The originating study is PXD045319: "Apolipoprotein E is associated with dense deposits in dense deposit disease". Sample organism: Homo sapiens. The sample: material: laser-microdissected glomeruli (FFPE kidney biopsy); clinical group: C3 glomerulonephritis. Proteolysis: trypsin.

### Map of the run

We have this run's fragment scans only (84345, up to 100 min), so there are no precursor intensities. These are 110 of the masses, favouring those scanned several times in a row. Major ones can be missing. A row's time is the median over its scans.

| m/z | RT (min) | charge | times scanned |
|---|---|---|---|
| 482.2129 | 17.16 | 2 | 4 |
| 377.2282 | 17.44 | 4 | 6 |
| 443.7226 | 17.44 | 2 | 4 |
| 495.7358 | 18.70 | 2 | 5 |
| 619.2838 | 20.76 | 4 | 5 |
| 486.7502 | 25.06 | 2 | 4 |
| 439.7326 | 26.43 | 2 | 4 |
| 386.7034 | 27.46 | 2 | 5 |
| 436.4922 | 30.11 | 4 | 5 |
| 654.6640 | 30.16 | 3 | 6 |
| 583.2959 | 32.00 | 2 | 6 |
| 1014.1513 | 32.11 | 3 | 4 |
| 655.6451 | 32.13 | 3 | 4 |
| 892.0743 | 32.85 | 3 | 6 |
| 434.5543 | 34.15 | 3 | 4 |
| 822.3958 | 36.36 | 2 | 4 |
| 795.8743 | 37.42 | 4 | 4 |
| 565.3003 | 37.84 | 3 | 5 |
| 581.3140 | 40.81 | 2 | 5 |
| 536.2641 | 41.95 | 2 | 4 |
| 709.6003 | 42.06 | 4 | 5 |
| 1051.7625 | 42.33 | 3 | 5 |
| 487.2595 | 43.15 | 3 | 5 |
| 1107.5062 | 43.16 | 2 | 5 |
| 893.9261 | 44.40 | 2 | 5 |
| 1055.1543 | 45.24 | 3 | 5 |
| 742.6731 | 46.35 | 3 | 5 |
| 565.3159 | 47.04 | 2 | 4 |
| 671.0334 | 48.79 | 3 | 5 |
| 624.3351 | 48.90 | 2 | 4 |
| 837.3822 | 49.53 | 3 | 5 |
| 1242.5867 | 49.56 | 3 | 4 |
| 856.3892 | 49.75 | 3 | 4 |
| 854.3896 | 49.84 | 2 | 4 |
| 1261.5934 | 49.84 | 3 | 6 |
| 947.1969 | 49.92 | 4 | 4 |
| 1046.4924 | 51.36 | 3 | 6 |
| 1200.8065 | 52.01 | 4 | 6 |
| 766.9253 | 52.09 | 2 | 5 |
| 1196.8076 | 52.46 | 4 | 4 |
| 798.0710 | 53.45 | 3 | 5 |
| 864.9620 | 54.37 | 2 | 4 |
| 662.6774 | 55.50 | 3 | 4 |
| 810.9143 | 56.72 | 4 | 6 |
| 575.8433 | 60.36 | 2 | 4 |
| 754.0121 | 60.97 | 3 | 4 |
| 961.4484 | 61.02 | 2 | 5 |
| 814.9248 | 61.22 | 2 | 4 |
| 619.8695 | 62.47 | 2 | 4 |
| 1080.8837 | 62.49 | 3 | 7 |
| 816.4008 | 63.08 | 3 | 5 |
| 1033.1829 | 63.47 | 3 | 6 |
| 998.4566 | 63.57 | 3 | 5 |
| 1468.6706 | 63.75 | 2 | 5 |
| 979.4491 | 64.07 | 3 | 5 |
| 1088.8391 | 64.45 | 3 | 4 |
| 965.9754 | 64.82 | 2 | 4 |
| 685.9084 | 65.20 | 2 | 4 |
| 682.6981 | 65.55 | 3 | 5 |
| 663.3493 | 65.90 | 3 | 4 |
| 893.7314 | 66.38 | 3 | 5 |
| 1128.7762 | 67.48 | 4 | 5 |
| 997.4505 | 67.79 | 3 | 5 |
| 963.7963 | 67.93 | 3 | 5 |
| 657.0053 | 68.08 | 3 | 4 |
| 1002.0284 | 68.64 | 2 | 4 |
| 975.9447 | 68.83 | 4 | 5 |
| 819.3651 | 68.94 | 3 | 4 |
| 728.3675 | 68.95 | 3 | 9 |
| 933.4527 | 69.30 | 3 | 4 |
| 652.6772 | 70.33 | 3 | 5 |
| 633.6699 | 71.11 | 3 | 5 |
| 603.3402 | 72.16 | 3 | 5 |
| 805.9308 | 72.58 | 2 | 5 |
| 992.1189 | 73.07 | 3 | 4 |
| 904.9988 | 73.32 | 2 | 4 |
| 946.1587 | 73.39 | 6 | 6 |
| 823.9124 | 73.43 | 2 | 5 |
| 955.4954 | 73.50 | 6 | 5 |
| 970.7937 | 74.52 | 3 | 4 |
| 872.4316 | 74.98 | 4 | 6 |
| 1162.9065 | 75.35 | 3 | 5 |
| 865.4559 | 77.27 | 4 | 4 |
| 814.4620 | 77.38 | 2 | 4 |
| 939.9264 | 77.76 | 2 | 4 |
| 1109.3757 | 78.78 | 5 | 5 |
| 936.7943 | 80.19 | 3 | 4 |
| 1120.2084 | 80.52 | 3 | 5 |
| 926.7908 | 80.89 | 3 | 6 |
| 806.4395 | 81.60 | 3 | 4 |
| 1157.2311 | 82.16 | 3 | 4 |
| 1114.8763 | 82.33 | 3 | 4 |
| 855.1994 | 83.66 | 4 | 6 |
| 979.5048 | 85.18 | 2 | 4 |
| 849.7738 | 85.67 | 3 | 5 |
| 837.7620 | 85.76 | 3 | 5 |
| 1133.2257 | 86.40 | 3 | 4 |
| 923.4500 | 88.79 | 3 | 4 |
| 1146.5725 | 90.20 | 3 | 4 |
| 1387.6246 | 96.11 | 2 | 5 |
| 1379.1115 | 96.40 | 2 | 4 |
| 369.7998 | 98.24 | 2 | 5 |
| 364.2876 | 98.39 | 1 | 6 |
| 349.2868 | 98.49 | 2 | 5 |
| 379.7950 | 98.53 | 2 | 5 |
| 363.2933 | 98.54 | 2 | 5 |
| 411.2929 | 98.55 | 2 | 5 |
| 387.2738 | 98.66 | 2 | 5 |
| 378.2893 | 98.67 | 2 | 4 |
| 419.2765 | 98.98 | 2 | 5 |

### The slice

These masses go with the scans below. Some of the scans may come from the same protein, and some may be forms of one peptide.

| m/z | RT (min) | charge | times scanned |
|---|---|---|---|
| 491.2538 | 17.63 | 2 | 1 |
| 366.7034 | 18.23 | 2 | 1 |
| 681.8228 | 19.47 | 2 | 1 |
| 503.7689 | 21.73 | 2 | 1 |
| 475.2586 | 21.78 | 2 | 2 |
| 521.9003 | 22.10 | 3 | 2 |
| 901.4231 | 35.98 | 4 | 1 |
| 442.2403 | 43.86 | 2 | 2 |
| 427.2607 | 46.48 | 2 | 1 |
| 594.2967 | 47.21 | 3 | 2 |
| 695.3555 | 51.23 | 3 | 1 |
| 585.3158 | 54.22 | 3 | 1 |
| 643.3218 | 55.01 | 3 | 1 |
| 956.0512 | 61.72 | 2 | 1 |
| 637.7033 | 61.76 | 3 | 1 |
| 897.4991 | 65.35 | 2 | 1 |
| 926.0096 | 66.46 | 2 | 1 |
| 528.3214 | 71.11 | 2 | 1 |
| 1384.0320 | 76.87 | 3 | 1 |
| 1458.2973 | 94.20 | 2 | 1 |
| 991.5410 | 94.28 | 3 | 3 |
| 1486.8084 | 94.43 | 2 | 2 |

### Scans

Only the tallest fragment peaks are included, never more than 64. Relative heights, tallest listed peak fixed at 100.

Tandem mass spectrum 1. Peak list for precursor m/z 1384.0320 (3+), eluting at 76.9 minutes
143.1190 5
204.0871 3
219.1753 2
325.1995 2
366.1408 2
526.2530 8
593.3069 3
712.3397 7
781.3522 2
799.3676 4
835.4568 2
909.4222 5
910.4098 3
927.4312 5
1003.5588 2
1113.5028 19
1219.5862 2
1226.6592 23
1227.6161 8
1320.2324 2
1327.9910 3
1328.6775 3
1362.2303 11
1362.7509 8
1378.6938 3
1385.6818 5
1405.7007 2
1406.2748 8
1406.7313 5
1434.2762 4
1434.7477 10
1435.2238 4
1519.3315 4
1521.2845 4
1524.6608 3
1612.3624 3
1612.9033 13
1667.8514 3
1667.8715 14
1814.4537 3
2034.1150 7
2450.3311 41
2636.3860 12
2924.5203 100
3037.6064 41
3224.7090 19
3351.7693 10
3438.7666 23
Assigned peaks:
- 593.3069: y5
- 1667.8715: y17
- 2034.1150: y20
- 2450.3311: y24
- 2636.3860: y25
- 1362.2303: y26^2+
- 2924.5203: y29
- 3037.6064: y30
- 1612.3624: y31^2+
- 3351.7693: y32
- 3438.7666: y33
- 526.2530: b4
- 712.3397: b5
- 799.3676: b6
- 927.4312: b7
- 1113.5028: b8
- 1667.8514: y32-17^2+
- 781.3522: b6-18
- 909.4222: b7-18
- 910.4098: b7-17
- 143.1190: a1
Possible peptides: {"[Carbamidomethyl]-LPEEWSQWLGGSSWPGYVRPLPPAAIESPAVAAPAYSR": "possible"}
Protein: Heat shock protein beta-1 (HSPB1, P04792), if the peptide is right

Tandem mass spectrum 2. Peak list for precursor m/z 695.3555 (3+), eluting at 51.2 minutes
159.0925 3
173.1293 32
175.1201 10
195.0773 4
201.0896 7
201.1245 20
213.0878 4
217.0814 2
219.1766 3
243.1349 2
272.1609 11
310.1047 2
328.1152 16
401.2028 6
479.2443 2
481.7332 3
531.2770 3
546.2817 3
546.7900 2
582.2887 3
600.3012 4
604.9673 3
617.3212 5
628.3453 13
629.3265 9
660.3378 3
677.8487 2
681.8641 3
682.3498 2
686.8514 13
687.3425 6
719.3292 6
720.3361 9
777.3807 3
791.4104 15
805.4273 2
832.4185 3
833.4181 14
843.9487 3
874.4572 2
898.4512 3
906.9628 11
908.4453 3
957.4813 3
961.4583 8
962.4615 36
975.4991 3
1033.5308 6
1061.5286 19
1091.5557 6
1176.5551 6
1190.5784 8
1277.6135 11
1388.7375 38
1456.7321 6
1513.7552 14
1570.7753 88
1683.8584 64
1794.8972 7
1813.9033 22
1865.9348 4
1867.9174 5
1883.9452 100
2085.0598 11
Assigned peaks:
- 175.1201: y1
- 1091.5557: y8
- 546.2817: y8^2+
- 660.3378: y10^2+
- 1456.7321: y11
- 1513.7552: y12
- 1570.7753: y13
- 1683.8584: y14
- 906.9628: y15^2+
- 1883.9452: y16
- 201.1245: b2
- 272.1609: b3
- 401.2028: b4
- 777.3807: y13-17^2+
- 833.4181: y14-18^2+
- 1794.8972: y15-18
- 898.4512: y15-17^2+
- 1865.9348: y16-18
- 975.4991: b10-18
- 173.1293: a2
- 201.0896: AE internal
- 243.1349: EL internal
Possible peptides: {"SLAELGGHLDQQVEEFRR": "confident"}
Protein: Apolipoprotein A-IV (APOA4, P06727)

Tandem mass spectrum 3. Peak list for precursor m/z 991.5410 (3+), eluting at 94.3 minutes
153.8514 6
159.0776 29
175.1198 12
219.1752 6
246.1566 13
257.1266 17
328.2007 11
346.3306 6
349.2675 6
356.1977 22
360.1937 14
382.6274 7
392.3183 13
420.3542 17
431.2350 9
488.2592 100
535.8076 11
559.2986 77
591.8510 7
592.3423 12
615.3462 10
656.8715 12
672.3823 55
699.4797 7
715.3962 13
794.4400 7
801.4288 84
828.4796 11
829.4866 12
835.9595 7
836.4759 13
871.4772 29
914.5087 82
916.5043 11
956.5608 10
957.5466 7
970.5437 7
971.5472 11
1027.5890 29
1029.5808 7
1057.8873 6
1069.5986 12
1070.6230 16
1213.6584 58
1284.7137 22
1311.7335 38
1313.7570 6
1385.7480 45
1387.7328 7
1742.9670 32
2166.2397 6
Assigned peaks:
- 175.1198: y1
- 246.1566: y2
- 431.2350: y4
- 488.2592: y5
- 559.2986: y6
- 672.3823: y7
- 801.4288: y8
- 914.5087: y9
- 1027.5890: y10
- 1213.6584: y11
- 1284.7137: y12
- 1385.7480: y13
- 356.1977: b5
- 970.5437: b11
- 1069.5986: b12
- 1311.7335: b14
- 328.2007: a5
- 257.1266: NAA internal
- 360.1937: PVY internal
Possible peptides: {"VGAGAPVYLAAVLEYLTAE[Carbamidomethyl]ILELAGNAAR": "probable"}
Protein: Histone H2AX (H2AX, P16104) (or a close relative)

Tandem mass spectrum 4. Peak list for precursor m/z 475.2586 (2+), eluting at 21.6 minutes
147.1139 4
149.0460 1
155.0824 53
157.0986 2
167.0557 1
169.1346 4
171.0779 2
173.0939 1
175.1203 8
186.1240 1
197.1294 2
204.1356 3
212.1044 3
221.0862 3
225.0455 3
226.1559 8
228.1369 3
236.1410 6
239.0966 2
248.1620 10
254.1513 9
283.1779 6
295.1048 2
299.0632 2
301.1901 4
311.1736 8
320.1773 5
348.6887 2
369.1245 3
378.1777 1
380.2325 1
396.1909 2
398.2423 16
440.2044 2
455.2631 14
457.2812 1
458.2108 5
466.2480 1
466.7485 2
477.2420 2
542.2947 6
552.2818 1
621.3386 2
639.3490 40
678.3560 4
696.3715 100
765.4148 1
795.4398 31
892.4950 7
Assigned peaks:
- 147.1139: y1
- 204.1356: y2
- 301.1901: y3
- 398.2423: y4
- 455.2631: y5
- 228.1369: y5^2+
- 542.2947: y6
- 639.3490: y7
- 320.1773: y7^2+
- 696.3715: y8
- 348.6887: y8^2+
- 795.4398: y9
- 892.4950: y10
- 155.0824: b2
- 254.1513: b3
- 311.1736: b4
- 552.2818: b7
- 186.1240: y2-18
- 283.1779: y3-18
- 380.2325: y4-18
- 621.3386: y7-18
- 678.3560: y8-18
- 236.1410: b3-18
- 226.1559: a3
- 466.7485: precursor-17^2+
- 157.0986: VG internal
- 169.1346: PV-28 internal
- 197.1294: PV internal
Possible peptides: {"GPVGPSGPPGK": "confident"}
Protein: Collagen alpha-1(III) chain (COL3A1, P02461)

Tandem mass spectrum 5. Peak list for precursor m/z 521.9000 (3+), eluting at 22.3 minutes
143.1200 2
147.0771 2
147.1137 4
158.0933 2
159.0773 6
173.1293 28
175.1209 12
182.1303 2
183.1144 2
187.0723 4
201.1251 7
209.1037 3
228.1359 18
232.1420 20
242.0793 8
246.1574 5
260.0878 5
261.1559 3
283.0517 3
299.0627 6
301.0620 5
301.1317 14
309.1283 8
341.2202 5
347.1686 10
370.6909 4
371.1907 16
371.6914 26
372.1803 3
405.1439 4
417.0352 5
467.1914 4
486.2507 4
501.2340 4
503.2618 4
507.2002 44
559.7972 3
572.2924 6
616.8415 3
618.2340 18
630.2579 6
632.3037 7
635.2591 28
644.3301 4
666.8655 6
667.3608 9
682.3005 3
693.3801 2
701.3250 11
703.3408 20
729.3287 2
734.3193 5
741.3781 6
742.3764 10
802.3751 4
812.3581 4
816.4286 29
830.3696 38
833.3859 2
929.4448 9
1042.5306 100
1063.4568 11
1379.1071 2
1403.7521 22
Assigned peaks:
- 175.1209: y1
- 232.1420: y2
- 347.1686: y3
- 507.2002: y4
- 635.2591: y5
- 734.3193: y6
- 1063.4568: y9
- 682.3005: y11^2+
- 201.1251: b2
- 572.2924: b5
- 701.3250: b6
- 830.3696: b7
- 929.4448: b8
- 158.0933: y1-17
- 618.2340: y5-17
- 309.1283: y5-18^2+
- 183.1144: b2-18
- 812.3581: b7-18
- 173.1293: a2
- 802.3751: a7
- 467.1914: HAEE internal
Possible peptides: {"TVYHAEEVQC[Carbamidomethyl]DGR": "confident"}
Protein: Cysteine and glycine-rich protein 2 (CSRP2, Q16527)

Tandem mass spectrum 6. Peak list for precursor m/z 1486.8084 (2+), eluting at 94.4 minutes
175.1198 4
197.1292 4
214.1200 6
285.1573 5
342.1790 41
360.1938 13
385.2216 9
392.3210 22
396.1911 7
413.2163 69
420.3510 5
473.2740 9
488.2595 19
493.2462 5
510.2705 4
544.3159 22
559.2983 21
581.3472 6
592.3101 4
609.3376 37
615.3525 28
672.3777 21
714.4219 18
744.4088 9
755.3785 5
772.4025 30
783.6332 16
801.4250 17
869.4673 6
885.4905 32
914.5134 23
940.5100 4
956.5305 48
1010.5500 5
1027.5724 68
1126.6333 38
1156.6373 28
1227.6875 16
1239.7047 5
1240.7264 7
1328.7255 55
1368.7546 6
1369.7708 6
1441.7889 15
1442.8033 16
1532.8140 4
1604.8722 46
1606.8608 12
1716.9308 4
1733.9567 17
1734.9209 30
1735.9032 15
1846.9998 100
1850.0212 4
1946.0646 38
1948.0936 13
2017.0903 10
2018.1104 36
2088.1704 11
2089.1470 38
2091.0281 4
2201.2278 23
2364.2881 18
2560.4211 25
Same neutral mass as scan 3, in a different charge state and at about the same time. A modification may sit on another residue here, which would move the fragments between the two sites. Shared peaks include that scan's y1, y5, y6, y7, y8 and y9.
Assigned peaks:
- 175.1198: y1
- 488.2595: y5
- 559.2983: y6
- 672.3777: y7
- 801.4250: y8
- 914.5134: y9
- 1156.6373: y11
- 1227.6875: y12
- 1328.7255: y13
- 1604.8722: y15
- 1846.9998: y17
- 2017.0903: y19
- 2201.2278: y21
- 2364.2881: y22
- 2560.4211: y24
- 214.1200: b2
- 285.1573: b3
- 342.1790: b4
- 413.2163: b5
- 510.2705: b6
- 609.3376: b7
- 772.4025: b8
- 885.4905: b9
- 956.5305: b10
- 1027.5724: b11
- 1126.6333: b12
- 1239.7047: b13
- 1368.7546: b14
- 385.2216: a5
- 581.3472: a7
- 744.4088: a8
- 197.1292: PV internal
- 360.1938: PVY internal
- 544.3159: PVYLA internal
- 615.3525: PVYLAA internal
Possible peptides: {"[Carbamidomethyl]-VGAGAPVYLAAVLEYLTAEILELAGNAAR": "likely"}
Protein: Histone H2AX (H2AX, P16104) (or a close relative), if the peptide is right

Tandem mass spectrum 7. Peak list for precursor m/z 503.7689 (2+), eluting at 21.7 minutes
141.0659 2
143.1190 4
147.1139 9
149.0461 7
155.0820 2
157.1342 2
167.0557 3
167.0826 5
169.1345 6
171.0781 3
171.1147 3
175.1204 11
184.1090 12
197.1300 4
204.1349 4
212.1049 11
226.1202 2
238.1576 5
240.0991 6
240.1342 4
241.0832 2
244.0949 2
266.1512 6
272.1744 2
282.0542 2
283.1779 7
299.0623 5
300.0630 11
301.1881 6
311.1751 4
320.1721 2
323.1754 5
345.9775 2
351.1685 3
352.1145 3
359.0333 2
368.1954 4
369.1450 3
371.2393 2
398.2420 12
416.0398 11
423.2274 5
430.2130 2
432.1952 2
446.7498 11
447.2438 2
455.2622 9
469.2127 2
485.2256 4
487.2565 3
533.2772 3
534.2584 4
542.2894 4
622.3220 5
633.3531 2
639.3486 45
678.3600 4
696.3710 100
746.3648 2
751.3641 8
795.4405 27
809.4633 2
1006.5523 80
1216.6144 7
Relative to scan 4, the neutral mass is about 57.02 Da heavier. The peaks in common include scan 4's y2, y3, y4, y5, y6, y7, y8 and y9. Shifted by that mass: that scan's b2 to 212.1049, b3 to 311.1751, b4 to 368.1954.
Assigned peaks:
- 147.1139: y1
- 204.1349: y2
- 301.1881: y3
- 398.2420: y4
- 455.2622: y5
- 542.2894: y6
- 639.3486: y7
- 696.3710: y8
- 795.4405: y9
- 446.7498: y10^2+
- 212.1049: b2
- 311.1751: b3
- 368.1954: b4
- 622.3220: y7-17
- 678.3600: y8-18
- 184.1090: a2
- 283.1779: a3
- 155.0820: GP internal
- 169.1345: PV-28 internal
- 197.1300: PV internal
Possible peptides: {"[Carbamidomethyl]-GPVGPSGPPGK": "probable"}
Protein: Collagen alpha-1(III) chain (COL3A1, P02461)

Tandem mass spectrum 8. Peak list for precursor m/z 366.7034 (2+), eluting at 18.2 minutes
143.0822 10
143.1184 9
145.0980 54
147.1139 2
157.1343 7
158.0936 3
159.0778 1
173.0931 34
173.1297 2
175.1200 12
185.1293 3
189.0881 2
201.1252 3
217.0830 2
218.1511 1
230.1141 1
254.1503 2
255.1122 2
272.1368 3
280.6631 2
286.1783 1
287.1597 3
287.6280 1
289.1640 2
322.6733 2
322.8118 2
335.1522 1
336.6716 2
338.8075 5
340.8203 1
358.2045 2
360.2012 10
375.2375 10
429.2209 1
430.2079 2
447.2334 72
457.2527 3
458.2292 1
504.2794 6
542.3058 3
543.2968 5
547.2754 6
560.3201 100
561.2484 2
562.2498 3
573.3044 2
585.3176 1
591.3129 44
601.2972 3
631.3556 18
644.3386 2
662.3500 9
Assigned peaks:
- 175.1200: y1
- 289.1640: y2
- 360.2012: y3
- 447.2334: y4
- 560.3201: y5
- 280.6631: y5^2+
- 631.3556: y6
- 173.0931: b2
- 286.1783: b3
- 158.0936: y1-17
- 272.1368: y2-17
- 429.2209: y4-18
- 430.2079: y4-17
- 542.3058: y5-18
- 543.2968: y5-17
- 145.0980: a2
- 157.1343: AL-28 internal
- 159.0778: SA internal
- 173.1297: LS-28 internal
- 185.1293: AL internal
- 201.1252: LS internal
Possible peptides: {"TALSANR": "confident"}
Protein: Unconventional myosin-Ic (MYO1C, O00159)

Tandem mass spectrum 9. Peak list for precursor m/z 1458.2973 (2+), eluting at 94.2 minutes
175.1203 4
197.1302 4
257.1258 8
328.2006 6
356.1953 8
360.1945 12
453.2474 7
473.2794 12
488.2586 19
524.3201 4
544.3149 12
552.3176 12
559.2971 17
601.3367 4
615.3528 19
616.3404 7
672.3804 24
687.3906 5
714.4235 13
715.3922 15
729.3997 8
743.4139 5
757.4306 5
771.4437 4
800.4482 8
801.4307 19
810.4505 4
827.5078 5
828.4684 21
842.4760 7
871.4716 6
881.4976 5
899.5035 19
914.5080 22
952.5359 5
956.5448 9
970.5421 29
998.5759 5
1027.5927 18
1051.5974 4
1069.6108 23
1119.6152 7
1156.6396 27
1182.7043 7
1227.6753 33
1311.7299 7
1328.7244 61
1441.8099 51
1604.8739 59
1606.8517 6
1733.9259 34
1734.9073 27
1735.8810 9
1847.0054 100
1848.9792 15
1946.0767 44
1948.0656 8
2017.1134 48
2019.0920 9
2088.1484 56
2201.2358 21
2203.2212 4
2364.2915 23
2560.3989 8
Compared with scan 3, this peptide measures about 57.02 Da lighter. The peaks in common include that scan's b14, y1, y5, y6, y7, y8, y9 and y10. Moved by the same mass: scan 3's y11 to 1156.6396, y12 to 1227.6753, y13 to 1328.7244.
Assigned peaks:
- 175.1203: y1
- 488.2586: y5
- 559.2971: y6
- 672.3804: y7
- 801.4307: y8
- 914.5080: y9
- 1027.5927: y10
- 1156.6396: y11
- 1227.6753: y12
- 1328.7244: y13
- 1441.8099: y14
- 1604.8739: y15
- 1733.9259: y16
- 1847.0054: y17
- 1946.0767: y18
- 2017.1134: y19
- 2088.1484: y20
- 2201.2358: y21
- 2364.2915: y22
- 2560.3989: y24
- 356.1953: b5
- 453.2474: b6
- 552.3176: b7
- 828.4684: b9
- 899.5035: b10
- 970.5421: b11
- 1069.6108: b12
- 1182.7043: b13
- 1311.7299: b14
- 810.4505: b9-18
- 881.4976: b10-18
- 952.5359: b11-18
- 1051.5974: b12-18
- 328.2006: a5
- 524.3201: a7
- 197.1302: PV internal
- 257.1258: NAA internal
- 360.1945: PVY internal
- 473.2794: PVYL internal
- 544.3149: PVYLA internal
- 615.3528: PVYLAA internal
Possible peptides: {"VGAGAPVYLAAVLEYLTAEILELAGNAAR": "confident"}
Protein: Histone H2AX (H2AX, P16104) (or a close relative)

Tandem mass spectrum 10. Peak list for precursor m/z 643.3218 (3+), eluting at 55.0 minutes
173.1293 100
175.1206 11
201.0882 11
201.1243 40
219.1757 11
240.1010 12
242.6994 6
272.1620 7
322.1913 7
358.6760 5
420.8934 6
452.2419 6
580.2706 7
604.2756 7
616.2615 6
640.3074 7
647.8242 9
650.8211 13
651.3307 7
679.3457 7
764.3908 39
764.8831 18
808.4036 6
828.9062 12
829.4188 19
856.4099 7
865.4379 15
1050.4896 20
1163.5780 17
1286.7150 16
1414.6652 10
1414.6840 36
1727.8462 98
Relative to scan 2, this peptide measures about 156.10 Da lighter. The peaks in common include scan 2's b2, b3 and y1. Moved by the same mass, divided by the ion's charge: scan 2's y13 to 1414.6840 (y12 here), y15^2+ to 828.9062 (y14^2+ here), y16 to 1727.8462 (y15 here).
Assigned peaks:
- 175.1206: y1
- 322.1913: y2
- 580.2706: y4
- 679.3457: y5
- 1050.4896: y8
- 1163.5780: y9
- 650.8211: y10^2+
- 1414.6840: y12
- 764.3908: y13^2+
- 828.9062: y14^2+
- 1727.8462: y15
- 201.1243: b2
- 272.1620: b3
- 173.1293: a2
- 201.0882: AE internal
Possible peptides: {"SLAELGGHLDQQVEEFR": "confident"}
Protein: Apolipoprotein A-IV (APOA4, P06727)

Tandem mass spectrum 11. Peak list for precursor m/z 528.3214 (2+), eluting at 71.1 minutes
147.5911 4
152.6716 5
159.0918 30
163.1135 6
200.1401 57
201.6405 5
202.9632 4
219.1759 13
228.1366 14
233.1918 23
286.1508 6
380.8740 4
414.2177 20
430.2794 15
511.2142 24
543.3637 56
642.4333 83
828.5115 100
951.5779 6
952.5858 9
Assigned peaks:
- 430.2794: y4
- 543.3637: y5
- 642.4333: y6
- 828.5115: y7
- 228.1366: b2
- 414.2177: b3
- 200.1401: a2
- 159.0918: W immonium
Possible peptides: {"NLWVLVVGR": "confident"}
Protein: Carboxypeptidase M (CPM, P14384)

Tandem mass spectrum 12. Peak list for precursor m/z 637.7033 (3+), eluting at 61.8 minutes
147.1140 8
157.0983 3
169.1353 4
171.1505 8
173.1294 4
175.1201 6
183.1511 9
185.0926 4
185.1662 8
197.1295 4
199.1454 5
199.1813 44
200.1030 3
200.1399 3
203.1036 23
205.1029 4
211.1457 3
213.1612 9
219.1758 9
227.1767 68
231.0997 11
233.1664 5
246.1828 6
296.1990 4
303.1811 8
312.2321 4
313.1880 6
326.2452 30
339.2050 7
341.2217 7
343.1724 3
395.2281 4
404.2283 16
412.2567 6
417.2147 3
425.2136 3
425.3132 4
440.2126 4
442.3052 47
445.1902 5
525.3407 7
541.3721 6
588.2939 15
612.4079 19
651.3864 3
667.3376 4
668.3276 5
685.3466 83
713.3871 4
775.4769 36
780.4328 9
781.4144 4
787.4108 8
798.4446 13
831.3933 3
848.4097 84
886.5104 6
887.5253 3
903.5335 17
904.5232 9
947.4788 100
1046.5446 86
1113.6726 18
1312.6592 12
Assigned peaks:
- 147.1140: y1
- 246.1828: y2
- 173.1294: y3^2+
- 442.3052: y4
- 541.3721: y5
- 612.4079: y6
- 775.4769: y7
- 903.5335: y8
- 1113.6726: y10
- 213.1612: b2
- 341.2217: b3
- 412.2567: b4
- 525.3407: b5
- 798.4446: b8
- 886.5104: y8-17
- 395.2281: b4-17
- 651.3864: b7-18
- 780.4328: b8-18
- 781.4144: b8-17
- 185.1662: a2
- 296.1990: VPV internal
- 313.1880: LQA internal
- 339.2050: PIQ internal
Possible peptides: {"VLQALGSEPIQYAVPVVK": "confident"}
Protein: Unconventional myosin-Ic (MYO1C, O00159)

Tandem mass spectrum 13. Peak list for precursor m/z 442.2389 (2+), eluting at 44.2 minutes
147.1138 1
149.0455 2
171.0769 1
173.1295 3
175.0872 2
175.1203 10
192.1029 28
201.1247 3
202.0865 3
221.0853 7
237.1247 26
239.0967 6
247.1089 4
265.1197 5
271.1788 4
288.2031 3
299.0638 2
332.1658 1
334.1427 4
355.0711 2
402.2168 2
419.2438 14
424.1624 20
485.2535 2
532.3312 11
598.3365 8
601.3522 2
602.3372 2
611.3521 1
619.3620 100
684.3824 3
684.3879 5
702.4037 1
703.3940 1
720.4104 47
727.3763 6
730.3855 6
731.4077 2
Assigned peaks:
- 175.1203: y1
- 288.2031: y2
- 419.2438: y3
- 532.3312: y4
- 619.3620: y5
- 720.4104: y6
- 265.1197: b2
- 271.1788: y2-17
- 402.2168: y3-17
- 601.3522: y5-18
- 602.3372: y5-17
- 702.4037: y6-18
- 703.3940: y6-17
- 247.1089: b2-18
- 334.1427: b3-18
- 237.1247: a2
- 173.1295: SL-28 internal
- 201.1247: SL internal
- 332.1658: SLM internal
Possible peptides: {"YTSLMLR": "confident"}
Protein: WD repeat-containing protein 1 (WDR1, O75083)

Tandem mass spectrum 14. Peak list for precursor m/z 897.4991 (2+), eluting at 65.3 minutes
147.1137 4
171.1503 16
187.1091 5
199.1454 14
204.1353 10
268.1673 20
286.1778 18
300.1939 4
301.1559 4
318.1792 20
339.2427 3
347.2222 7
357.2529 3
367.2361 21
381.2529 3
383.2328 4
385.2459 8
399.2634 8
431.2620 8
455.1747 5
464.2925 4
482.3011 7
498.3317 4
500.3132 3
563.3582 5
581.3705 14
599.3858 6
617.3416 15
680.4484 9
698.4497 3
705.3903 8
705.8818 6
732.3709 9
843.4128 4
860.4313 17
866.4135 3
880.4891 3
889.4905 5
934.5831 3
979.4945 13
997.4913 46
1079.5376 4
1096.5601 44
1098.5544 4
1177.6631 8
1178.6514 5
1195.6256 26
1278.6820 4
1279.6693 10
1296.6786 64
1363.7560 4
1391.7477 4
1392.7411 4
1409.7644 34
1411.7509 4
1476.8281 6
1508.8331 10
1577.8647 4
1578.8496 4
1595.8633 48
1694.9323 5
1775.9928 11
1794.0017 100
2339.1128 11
Assigned peaks:
- 147.1137: y1
- 204.1353: y2
- 318.1792: y3
- 431.2620: y4
- 617.3416: y5
- 732.3709: y6
- 860.4313: y7
- 997.4913: y8
- 1096.5601: y9
- 1195.6256: y10
- 1296.6786: y11
- 1409.7644: y12
- 705.3903: y12^2+
- 1508.8331: y13
- 1595.8633: y14
- 1694.9323: y15
- 199.1454: b2
- 286.1778: b3
- 385.2459: b4
- 498.3317: b5
- 599.3858: b6
- 698.4497: b7
- 934.5831: b9
- 1177.6631: b11
- 1363.7560: b12
- 1476.8281: b13
- 187.1091: y2-17
- 301.1559: y3-17
- 843.4128: y7-17
- 1079.5376: y9-17
- 1391.7477: y12-18
- 1392.7411: y12-17
- 1577.8647: y14-18
- 1578.8496: y14-17
- 268.1673: b3-18
- 367.2361: b4-18
- 581.3705: b6-18
- 171.1503: a2
- 357.2529: a4
- 1794.0017: precursor
- 300.1939: SVL internal
- 399.2634: VSVL internal
Possible peptides: {"VVSVLTVVHQDWLNGK": "confident"}
Protein: Immunoglobulin heavy constant gamma 2 (IGHG2, P01859)

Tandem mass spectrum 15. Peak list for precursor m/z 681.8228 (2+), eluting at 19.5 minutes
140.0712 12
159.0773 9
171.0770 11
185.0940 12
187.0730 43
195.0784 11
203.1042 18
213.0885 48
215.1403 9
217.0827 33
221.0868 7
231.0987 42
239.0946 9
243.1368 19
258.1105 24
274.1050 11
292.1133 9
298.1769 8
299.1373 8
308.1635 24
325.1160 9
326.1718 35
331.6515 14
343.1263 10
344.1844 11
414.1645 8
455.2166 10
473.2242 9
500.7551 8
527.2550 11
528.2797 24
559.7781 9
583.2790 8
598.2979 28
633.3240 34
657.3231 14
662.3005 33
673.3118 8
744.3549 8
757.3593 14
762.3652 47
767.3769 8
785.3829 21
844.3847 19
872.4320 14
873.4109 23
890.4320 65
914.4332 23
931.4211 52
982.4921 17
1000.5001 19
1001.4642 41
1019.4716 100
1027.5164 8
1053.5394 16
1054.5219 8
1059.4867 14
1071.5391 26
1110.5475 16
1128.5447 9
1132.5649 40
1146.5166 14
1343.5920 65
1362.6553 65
Assigned peaks:
- 292.1133: y3
- 633.3240: y6
- 762.3652: y7
- 890.4320: y8
- 1019.4716: y9
- 1132.5649: y10
- 231.0987: b2
- 344.1844: b3
- 473.2242: b4
- 872.4320: b7
- 1000.5001: b8
- 500.7551: b8^2+
- 1071.5391: b9
- 1128.5447: b10
- 217.0827: y2-18
- 274.1050: y3-18
- 308.1635: y6-18^2+
- 744.3549: y7-18
- 873.4109: y8-17
- 1001.4642: y9-18
- 213.0885: b2-18
- 326.1718: b3-18
- 455.2166: b4-18
- 583.2790: b5-18
- 982.4921: b8-18
- 1053.5394: b9-18
- 1054.5219: b9-17
- 1110.5475: b10-18
- 203.1042: a2
- 673.3118: precursor-17^2+
- 1362.6553: precursor
- 159.0773: GE-28 internal
- 187.0730: GE internal
- 215.1403: TI internal
- 243.1368: IE internal
- 258.1105: EQ internal
- 528.2797: QEK[Methyl]Q internal
Possible peptides: {"ETIEQEK[Methyl]QAGES": "probable"}
Protein: Thymosin beta-4 (TMSB4X, P62328)

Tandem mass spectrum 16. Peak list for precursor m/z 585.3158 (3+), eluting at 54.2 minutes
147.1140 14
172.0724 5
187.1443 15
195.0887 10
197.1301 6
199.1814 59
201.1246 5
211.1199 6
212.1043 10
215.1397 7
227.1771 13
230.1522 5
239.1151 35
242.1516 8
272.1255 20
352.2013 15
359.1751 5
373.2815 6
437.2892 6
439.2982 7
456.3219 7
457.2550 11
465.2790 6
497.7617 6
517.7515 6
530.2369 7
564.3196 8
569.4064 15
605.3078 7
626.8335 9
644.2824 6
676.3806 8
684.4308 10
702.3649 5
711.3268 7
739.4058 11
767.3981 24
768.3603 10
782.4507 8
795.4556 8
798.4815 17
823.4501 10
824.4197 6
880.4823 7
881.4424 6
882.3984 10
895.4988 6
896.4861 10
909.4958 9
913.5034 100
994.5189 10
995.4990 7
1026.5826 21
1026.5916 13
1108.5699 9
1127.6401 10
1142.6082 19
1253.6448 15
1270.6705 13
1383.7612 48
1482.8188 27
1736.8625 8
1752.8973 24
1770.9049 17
Assigned peaks:
- 147.1140: y1
- 1142.6082: y10
- 1270.6705: y11
- 1383.7612: y12
- 1482.8188: y13
- 272.1255: b3
- 230.1522: y2-18
- 1253.6448: y11-17
- 626.8335: y11-18^2+
- 782.4507: y14-18^2+
Possible peptides: {"GDVVLQSDHVIETLTK": "probable"}
Protein: Unconventional myosin-Ic (MYO1C, O00159)

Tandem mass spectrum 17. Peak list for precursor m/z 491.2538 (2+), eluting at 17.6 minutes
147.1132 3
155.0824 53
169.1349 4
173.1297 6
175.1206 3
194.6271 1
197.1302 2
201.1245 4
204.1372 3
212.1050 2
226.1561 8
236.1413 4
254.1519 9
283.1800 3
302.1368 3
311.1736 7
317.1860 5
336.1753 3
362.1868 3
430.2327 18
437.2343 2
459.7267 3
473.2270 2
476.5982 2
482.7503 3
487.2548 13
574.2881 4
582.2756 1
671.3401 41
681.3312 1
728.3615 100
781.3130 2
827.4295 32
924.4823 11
Relative to scan 7, the neutral mass is about 25.03 Da lighter. Shared peaks include scan 7's y1 and y2. Shifted by that mass: scan 7's y5 to 430.2327 (y4 here), y8 to 671.3401 (y7 here).
Assigned peaks:
- 147.1132: y1
- 204.1372: y2
- 317.1860: y3
- 430.2327: y4
- 487.2548: y5
- 574.2881: y6
- 671.3401: y7
- 336.1753: y7^2+
- 728.3615: y8
- 827.4295: y9
- 924.4823: y10
- 155.0824: b2
- 254.1519: b3
- 311.1736: b4
- 236.1413: b3-18
- 226.1561: a3
- 283.1800: a4
- 169.1349: PV-28 internal
- 197.1302: PV internal
Possible peptides: {"GPVGPSGP[Oxidation]P[Oxidation]GK": "probable"}
Protein: Collagen alpha-1(III) chain (COL3A1, P02461)

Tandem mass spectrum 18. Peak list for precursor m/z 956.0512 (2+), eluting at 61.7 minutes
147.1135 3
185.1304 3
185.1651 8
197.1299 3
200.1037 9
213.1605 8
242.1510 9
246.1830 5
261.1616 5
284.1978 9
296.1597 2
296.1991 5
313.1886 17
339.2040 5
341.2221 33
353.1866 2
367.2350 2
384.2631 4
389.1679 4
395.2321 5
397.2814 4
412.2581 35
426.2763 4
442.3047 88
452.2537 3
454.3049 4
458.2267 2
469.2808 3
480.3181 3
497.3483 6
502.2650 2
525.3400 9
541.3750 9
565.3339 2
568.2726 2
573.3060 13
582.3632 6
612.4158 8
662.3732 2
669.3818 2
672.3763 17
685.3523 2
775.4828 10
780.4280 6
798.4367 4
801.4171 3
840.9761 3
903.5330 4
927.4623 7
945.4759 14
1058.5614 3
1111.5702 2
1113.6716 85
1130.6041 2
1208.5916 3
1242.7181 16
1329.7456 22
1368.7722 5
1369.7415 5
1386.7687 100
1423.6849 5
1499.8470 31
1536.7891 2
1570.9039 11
The same neutral mass as scan 12, in a different charge state and at about the same time. Recurring here: scan 12's y1, y2, y4, y5, y6, y7, y8 and y10.
Assigned peaks:
- 147.1135: y1
- 246.1830: y2
- 442.3047: y4
- 541.3750: y5
- 612.4158: y6
- 775.4828: y7
- 903.5330: y8
- 1113.6716: y10
- 1242.7181: y11
- 1329.7456: y12
- 1386.7687: y13
- 1499.8470: y14
- 1570.9039: y15
- 213.1605: b2
- 341.2221: b3
- 412.2581: b4
- 525.3400: b5
- 582.3632: b6
- 798.4367: b8
- 1368.7722: y13-18
- 1369.7415: y13-17
- 840.9761: y16-18^2+
- 395.2321: b4-17
- 565.3339: b6-17
- 780.4280: b8-18
- 185.1651: a2
- 384.2631: a4
- 497.3483: a5
- 185.1304: AL internal
- 197.1299: VP internal
- 200.1037: QA internal
- 242.1510: LQ internal
- 296.1991: VPV internal
- 313.1886: LQA internal
- 339.2040: PIQ internal
- 367.2350: AVPV internal
- 426.2763: LQAL internal
- 502.2650: PIQY internal
- 573.3060: PIQYA internal
- 672.3763: PIQYAV internal
Possible peptides: {"VLQALGSEPIQYAVPVVK": "confident"}
Protein: Unconventional myosin-Ic (MYO1C, O00159)

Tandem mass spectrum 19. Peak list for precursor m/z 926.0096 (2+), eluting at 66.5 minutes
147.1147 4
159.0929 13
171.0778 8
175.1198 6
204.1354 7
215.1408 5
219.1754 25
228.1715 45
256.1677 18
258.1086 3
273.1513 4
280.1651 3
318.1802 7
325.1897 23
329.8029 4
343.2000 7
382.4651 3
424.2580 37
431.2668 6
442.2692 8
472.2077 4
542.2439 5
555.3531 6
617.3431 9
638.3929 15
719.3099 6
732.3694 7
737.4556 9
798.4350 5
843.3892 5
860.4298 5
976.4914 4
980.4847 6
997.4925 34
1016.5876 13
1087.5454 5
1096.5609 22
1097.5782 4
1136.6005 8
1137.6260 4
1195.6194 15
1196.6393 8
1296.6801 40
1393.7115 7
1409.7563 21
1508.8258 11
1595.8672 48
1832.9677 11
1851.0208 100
Compared with scan 14, the neutral mass is about 57.02 Da heavier. The peaks in common include scan 14's y7, y8, y9, y10, y11, y12, y13 and y14. Moved by the same mass: that scan's b2 to 256.1677, b3 to 343.2000, b4 to 442.2692, b5 to 555.3531.
Assigned peaks:
- 147.1147: y1
- 204.1354: y2
- 318.1802: y3
- 431.2668: y4
- 617.3431: y5
- 732.3694: y6
- 860.4298: y7
- 997.4925: y8
- 1096.5609: y9
- 1195.6194: y10
- 1296.6801: y11
- 1409.7563: y12
- 1508.8258: y13
- 1595.8672: y14
- 798.4350: y14^2+
- 256.1677: b2
- 343.2000: b3
- 442.2692: b4
- 555.3531: b5
- 325.1897: b3-18
- 424.2580: b4-18
- 638.3929: b6-18
- 737.4556: b7-18
- 228.1715: a2
- 1851.0208: precursor
- 215.1408: LT internal
- 159.0929: W immonium
Possible peptides: {"[Carbamidomethyl]-VVSVLTVVHQDWLNGK": "possible"}
Protein: Immunoglobulin heavy constant gamma 2 (IGHG2, P01859), if the peptide is right

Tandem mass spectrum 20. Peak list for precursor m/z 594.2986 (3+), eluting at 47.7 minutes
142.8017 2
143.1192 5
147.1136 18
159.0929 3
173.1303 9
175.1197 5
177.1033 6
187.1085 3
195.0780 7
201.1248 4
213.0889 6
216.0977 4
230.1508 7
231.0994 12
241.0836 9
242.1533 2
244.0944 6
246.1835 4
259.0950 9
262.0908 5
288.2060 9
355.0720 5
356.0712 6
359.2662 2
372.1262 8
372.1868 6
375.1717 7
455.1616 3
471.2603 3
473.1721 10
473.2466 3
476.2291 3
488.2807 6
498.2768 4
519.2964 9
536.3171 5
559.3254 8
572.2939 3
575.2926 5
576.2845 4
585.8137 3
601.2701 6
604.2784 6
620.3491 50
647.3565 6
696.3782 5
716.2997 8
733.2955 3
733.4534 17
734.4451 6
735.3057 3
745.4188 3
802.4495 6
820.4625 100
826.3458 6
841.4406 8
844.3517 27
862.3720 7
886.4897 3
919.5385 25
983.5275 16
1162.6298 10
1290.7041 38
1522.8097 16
Assigned peaks:
- 147.1136: y1
- 246.1835: y2
- 359.2662: y3
- 519.2964: y4
- 620.3491: y5
- 820.4625: y7
- 919.5385: y8
- 1162.6298: y10
- 1290.7041: y11
- 696.3782: y12^2+
- 1522.8097: y13
- 259.0950: b2
- 862.3720: b7
- 802.4495: y7-18
- 241.0836: b2-18
- 372.1262: b3-18
- 473.1721: b4-18
- 601.2701: b5-18
- 716.2997: b6-18
- 844.3517: b7-18
- 231.0994: a2
- 173.1303: SL-28 internal
- 187.1085: VS internal
- 201.1248: SL internal
- 216.0977: N[Deamidated]Q-28 internal
- 230.1508: TK internal
- 244.0944: N[Deamidated]Q internal
- 375.1717: LTC[Carbamidomethyl] internal
- 471.2603: KN[Deamidated]QV internal
Possible peptides: {"EEMTKN[Deamidated]QVSLTC[Carbamidomethyl]LVK": "probable", "EEMTKNQ[Deamidated]VSLTC[Carbamidomethyl]LVK": "unlikely"}
The site of the modification is ambiguous.
Protein: Immunoglobulin heavy constant gamma 2 (IGHG2, P01859) (or a close relative)

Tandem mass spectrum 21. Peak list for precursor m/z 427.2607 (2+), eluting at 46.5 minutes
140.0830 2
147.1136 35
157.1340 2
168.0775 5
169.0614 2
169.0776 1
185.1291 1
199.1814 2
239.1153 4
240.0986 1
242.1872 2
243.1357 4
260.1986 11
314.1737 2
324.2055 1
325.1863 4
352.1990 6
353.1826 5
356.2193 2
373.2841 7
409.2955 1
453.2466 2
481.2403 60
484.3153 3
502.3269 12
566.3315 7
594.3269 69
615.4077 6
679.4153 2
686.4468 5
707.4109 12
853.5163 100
Assigned peaks:
- 147.1136: y1
- 260.1986: y2
- 373.2841: y3
- 240.0986: b2
- 353.1826: b3
- 481.2403: b4
- 594.3269: b5
- 707.4109: b6
- 242.1872: y2-18
- 484.3153: y4-17
- 325.1863: a3
- 453.2466: a4
- 566.3315: a5
- 679.4153: a6
- 853.5163: precursor
Possible peptides: {"[Gln->pyro-Glu]-QQLQLLK": "likely"}
Protein: Calcium-dependent secretion activator 2 (CADPS2, Q86UW7), if the peptide is right

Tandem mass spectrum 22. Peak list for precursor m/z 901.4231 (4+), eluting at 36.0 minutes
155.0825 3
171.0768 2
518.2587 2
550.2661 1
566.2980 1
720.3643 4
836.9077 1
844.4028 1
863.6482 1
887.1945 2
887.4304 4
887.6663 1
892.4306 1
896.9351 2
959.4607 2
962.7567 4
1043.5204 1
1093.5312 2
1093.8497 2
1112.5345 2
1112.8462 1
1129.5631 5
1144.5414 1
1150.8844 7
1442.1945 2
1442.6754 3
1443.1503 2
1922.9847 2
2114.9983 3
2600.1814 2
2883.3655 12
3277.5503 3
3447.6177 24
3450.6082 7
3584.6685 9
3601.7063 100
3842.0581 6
Assigned peaks:
- 518.2587: y6
- 959.4607: y10
- 1129.5631: y12
- 2600.1814: y28
- 2883.3655: y31
- 1442.1945: y31^2+
- 1093.5312: y35^3+
- 1112.5345: y36^3+
- 155.0825: b2
- 550.2661: b6
- 720.3643: b8
- 896.9351: precursor-18^4+
Possible peptides: {"GPP[Oxidation]GPQGLP[Oxidation]GLAGTAGEP[Oxidation]GRDGNP[Oxidation]GSDGLP[Oxidation]GRDGSP[Oxidation]GGK": "unlikely"}
Protein: Collagen alpha-1(III) chain (COL3A1, P02461), if the peptide is right

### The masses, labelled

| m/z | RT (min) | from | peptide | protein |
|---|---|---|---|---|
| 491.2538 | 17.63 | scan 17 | GPVGPSGP[Oxidation]P[Oxidation]GK | COL3A1 |
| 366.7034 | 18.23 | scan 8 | TALSANR | MYO1C |
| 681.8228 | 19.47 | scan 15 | ETIEQEK[Methyl]QAGES | TMSB4X |
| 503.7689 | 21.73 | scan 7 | [Carbamidomethyl]-GPVGPSGPPGK | COL3A1 |
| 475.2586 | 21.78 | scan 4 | GPVGPSGPPGK | COL3A1 |
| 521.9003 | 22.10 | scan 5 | TVYHAEEVQC[Carbamidomethyl]DGR | CSRP2 |
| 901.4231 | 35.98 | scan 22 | GPP[Oxidation]GPQGLP[Oxidation]GLAGTAGEP[Oxidation]GRDGNP[Oxidation]GSDGLP[Oxidation]GRDGSP[Oxidation]GGK (only a guess) | COL3A1, if the peptide is right |
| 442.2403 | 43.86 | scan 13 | YTSLMLR | WDR1 |
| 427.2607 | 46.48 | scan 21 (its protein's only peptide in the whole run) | [Gln->pyro-Glu]-QQLQLLK (uncertain) | CADPS2, if the peptide is right (rests on one peptide) |
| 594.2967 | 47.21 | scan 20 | EEMTKN[Deamidated]QVSLTC[Carbamidomethyl]LVK (site uncertain) | IGHG2 (or a close relative) |
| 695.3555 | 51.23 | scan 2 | SLAELGGHLDQQVEEFRR | APOA4 |
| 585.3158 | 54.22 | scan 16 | GDVVLQSDHVIETLTK | MYO1C |
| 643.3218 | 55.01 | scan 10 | SLAELGGHLDQQVEEFR | APOA4 |
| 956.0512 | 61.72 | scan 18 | VLQALGSEPIQYAVPVVK | MYO1C |
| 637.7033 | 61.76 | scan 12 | VLQALGSEPIQYAVPVVK | MYO1C |
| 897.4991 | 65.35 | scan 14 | VVSVLTVVHQDWLNGK | IGHG2 |
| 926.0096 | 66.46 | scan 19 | [Carbamidomethyl]-VVSVLTVVHQDWLNGK (uncertain) | IGHG2, if the peptide is right |
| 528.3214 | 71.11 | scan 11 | NLWVLVVGR | CPM |
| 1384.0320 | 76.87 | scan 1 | [Carbamidomethyl]-LPEEWSQWLGGSSWPGYVRPLPPAAIESPAVAAPAYSR (only a guess) | HSPB1, if the peptide is right |
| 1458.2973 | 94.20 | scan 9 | VGAGAPVYLAAVLEYLTAEILELAGNAAR | H2AX (or a close relative) |
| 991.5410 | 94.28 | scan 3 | VGAGAPVYLAAVLEYLTAE[Carbamidomethyl]ILELAGNAAR | H2AX (or a close relative) |
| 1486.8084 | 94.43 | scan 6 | [Carbamidomethyl]-VGAGAPVYLAAVLEYLTAEILELAGNAAR (uncertain) | H2AX (or a close relative), if the peptide is right |

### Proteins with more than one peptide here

- Scans 2 and 10: 2 peptides of Apolipoprotein A-IV (APOA4, P06727). These scans cover residues 288-305 of its 396 residues.
- Scans 8, 12, 16 and 18: 3 peptides of Unconventional myosin-Ic (MYO1C, O00159). These scans cover residues 910-927 and 990-1012 of its 1063 residues.
- Scans 14 and 20: 2 peptides of Immunoglobulin heavy constant gamma 2 (IGHG2, P01859). These scans cover residues 181-196 and 235-249 of its 395 residues. 1 of the peptides could also come from a close relative. Scan 19 may belong here too.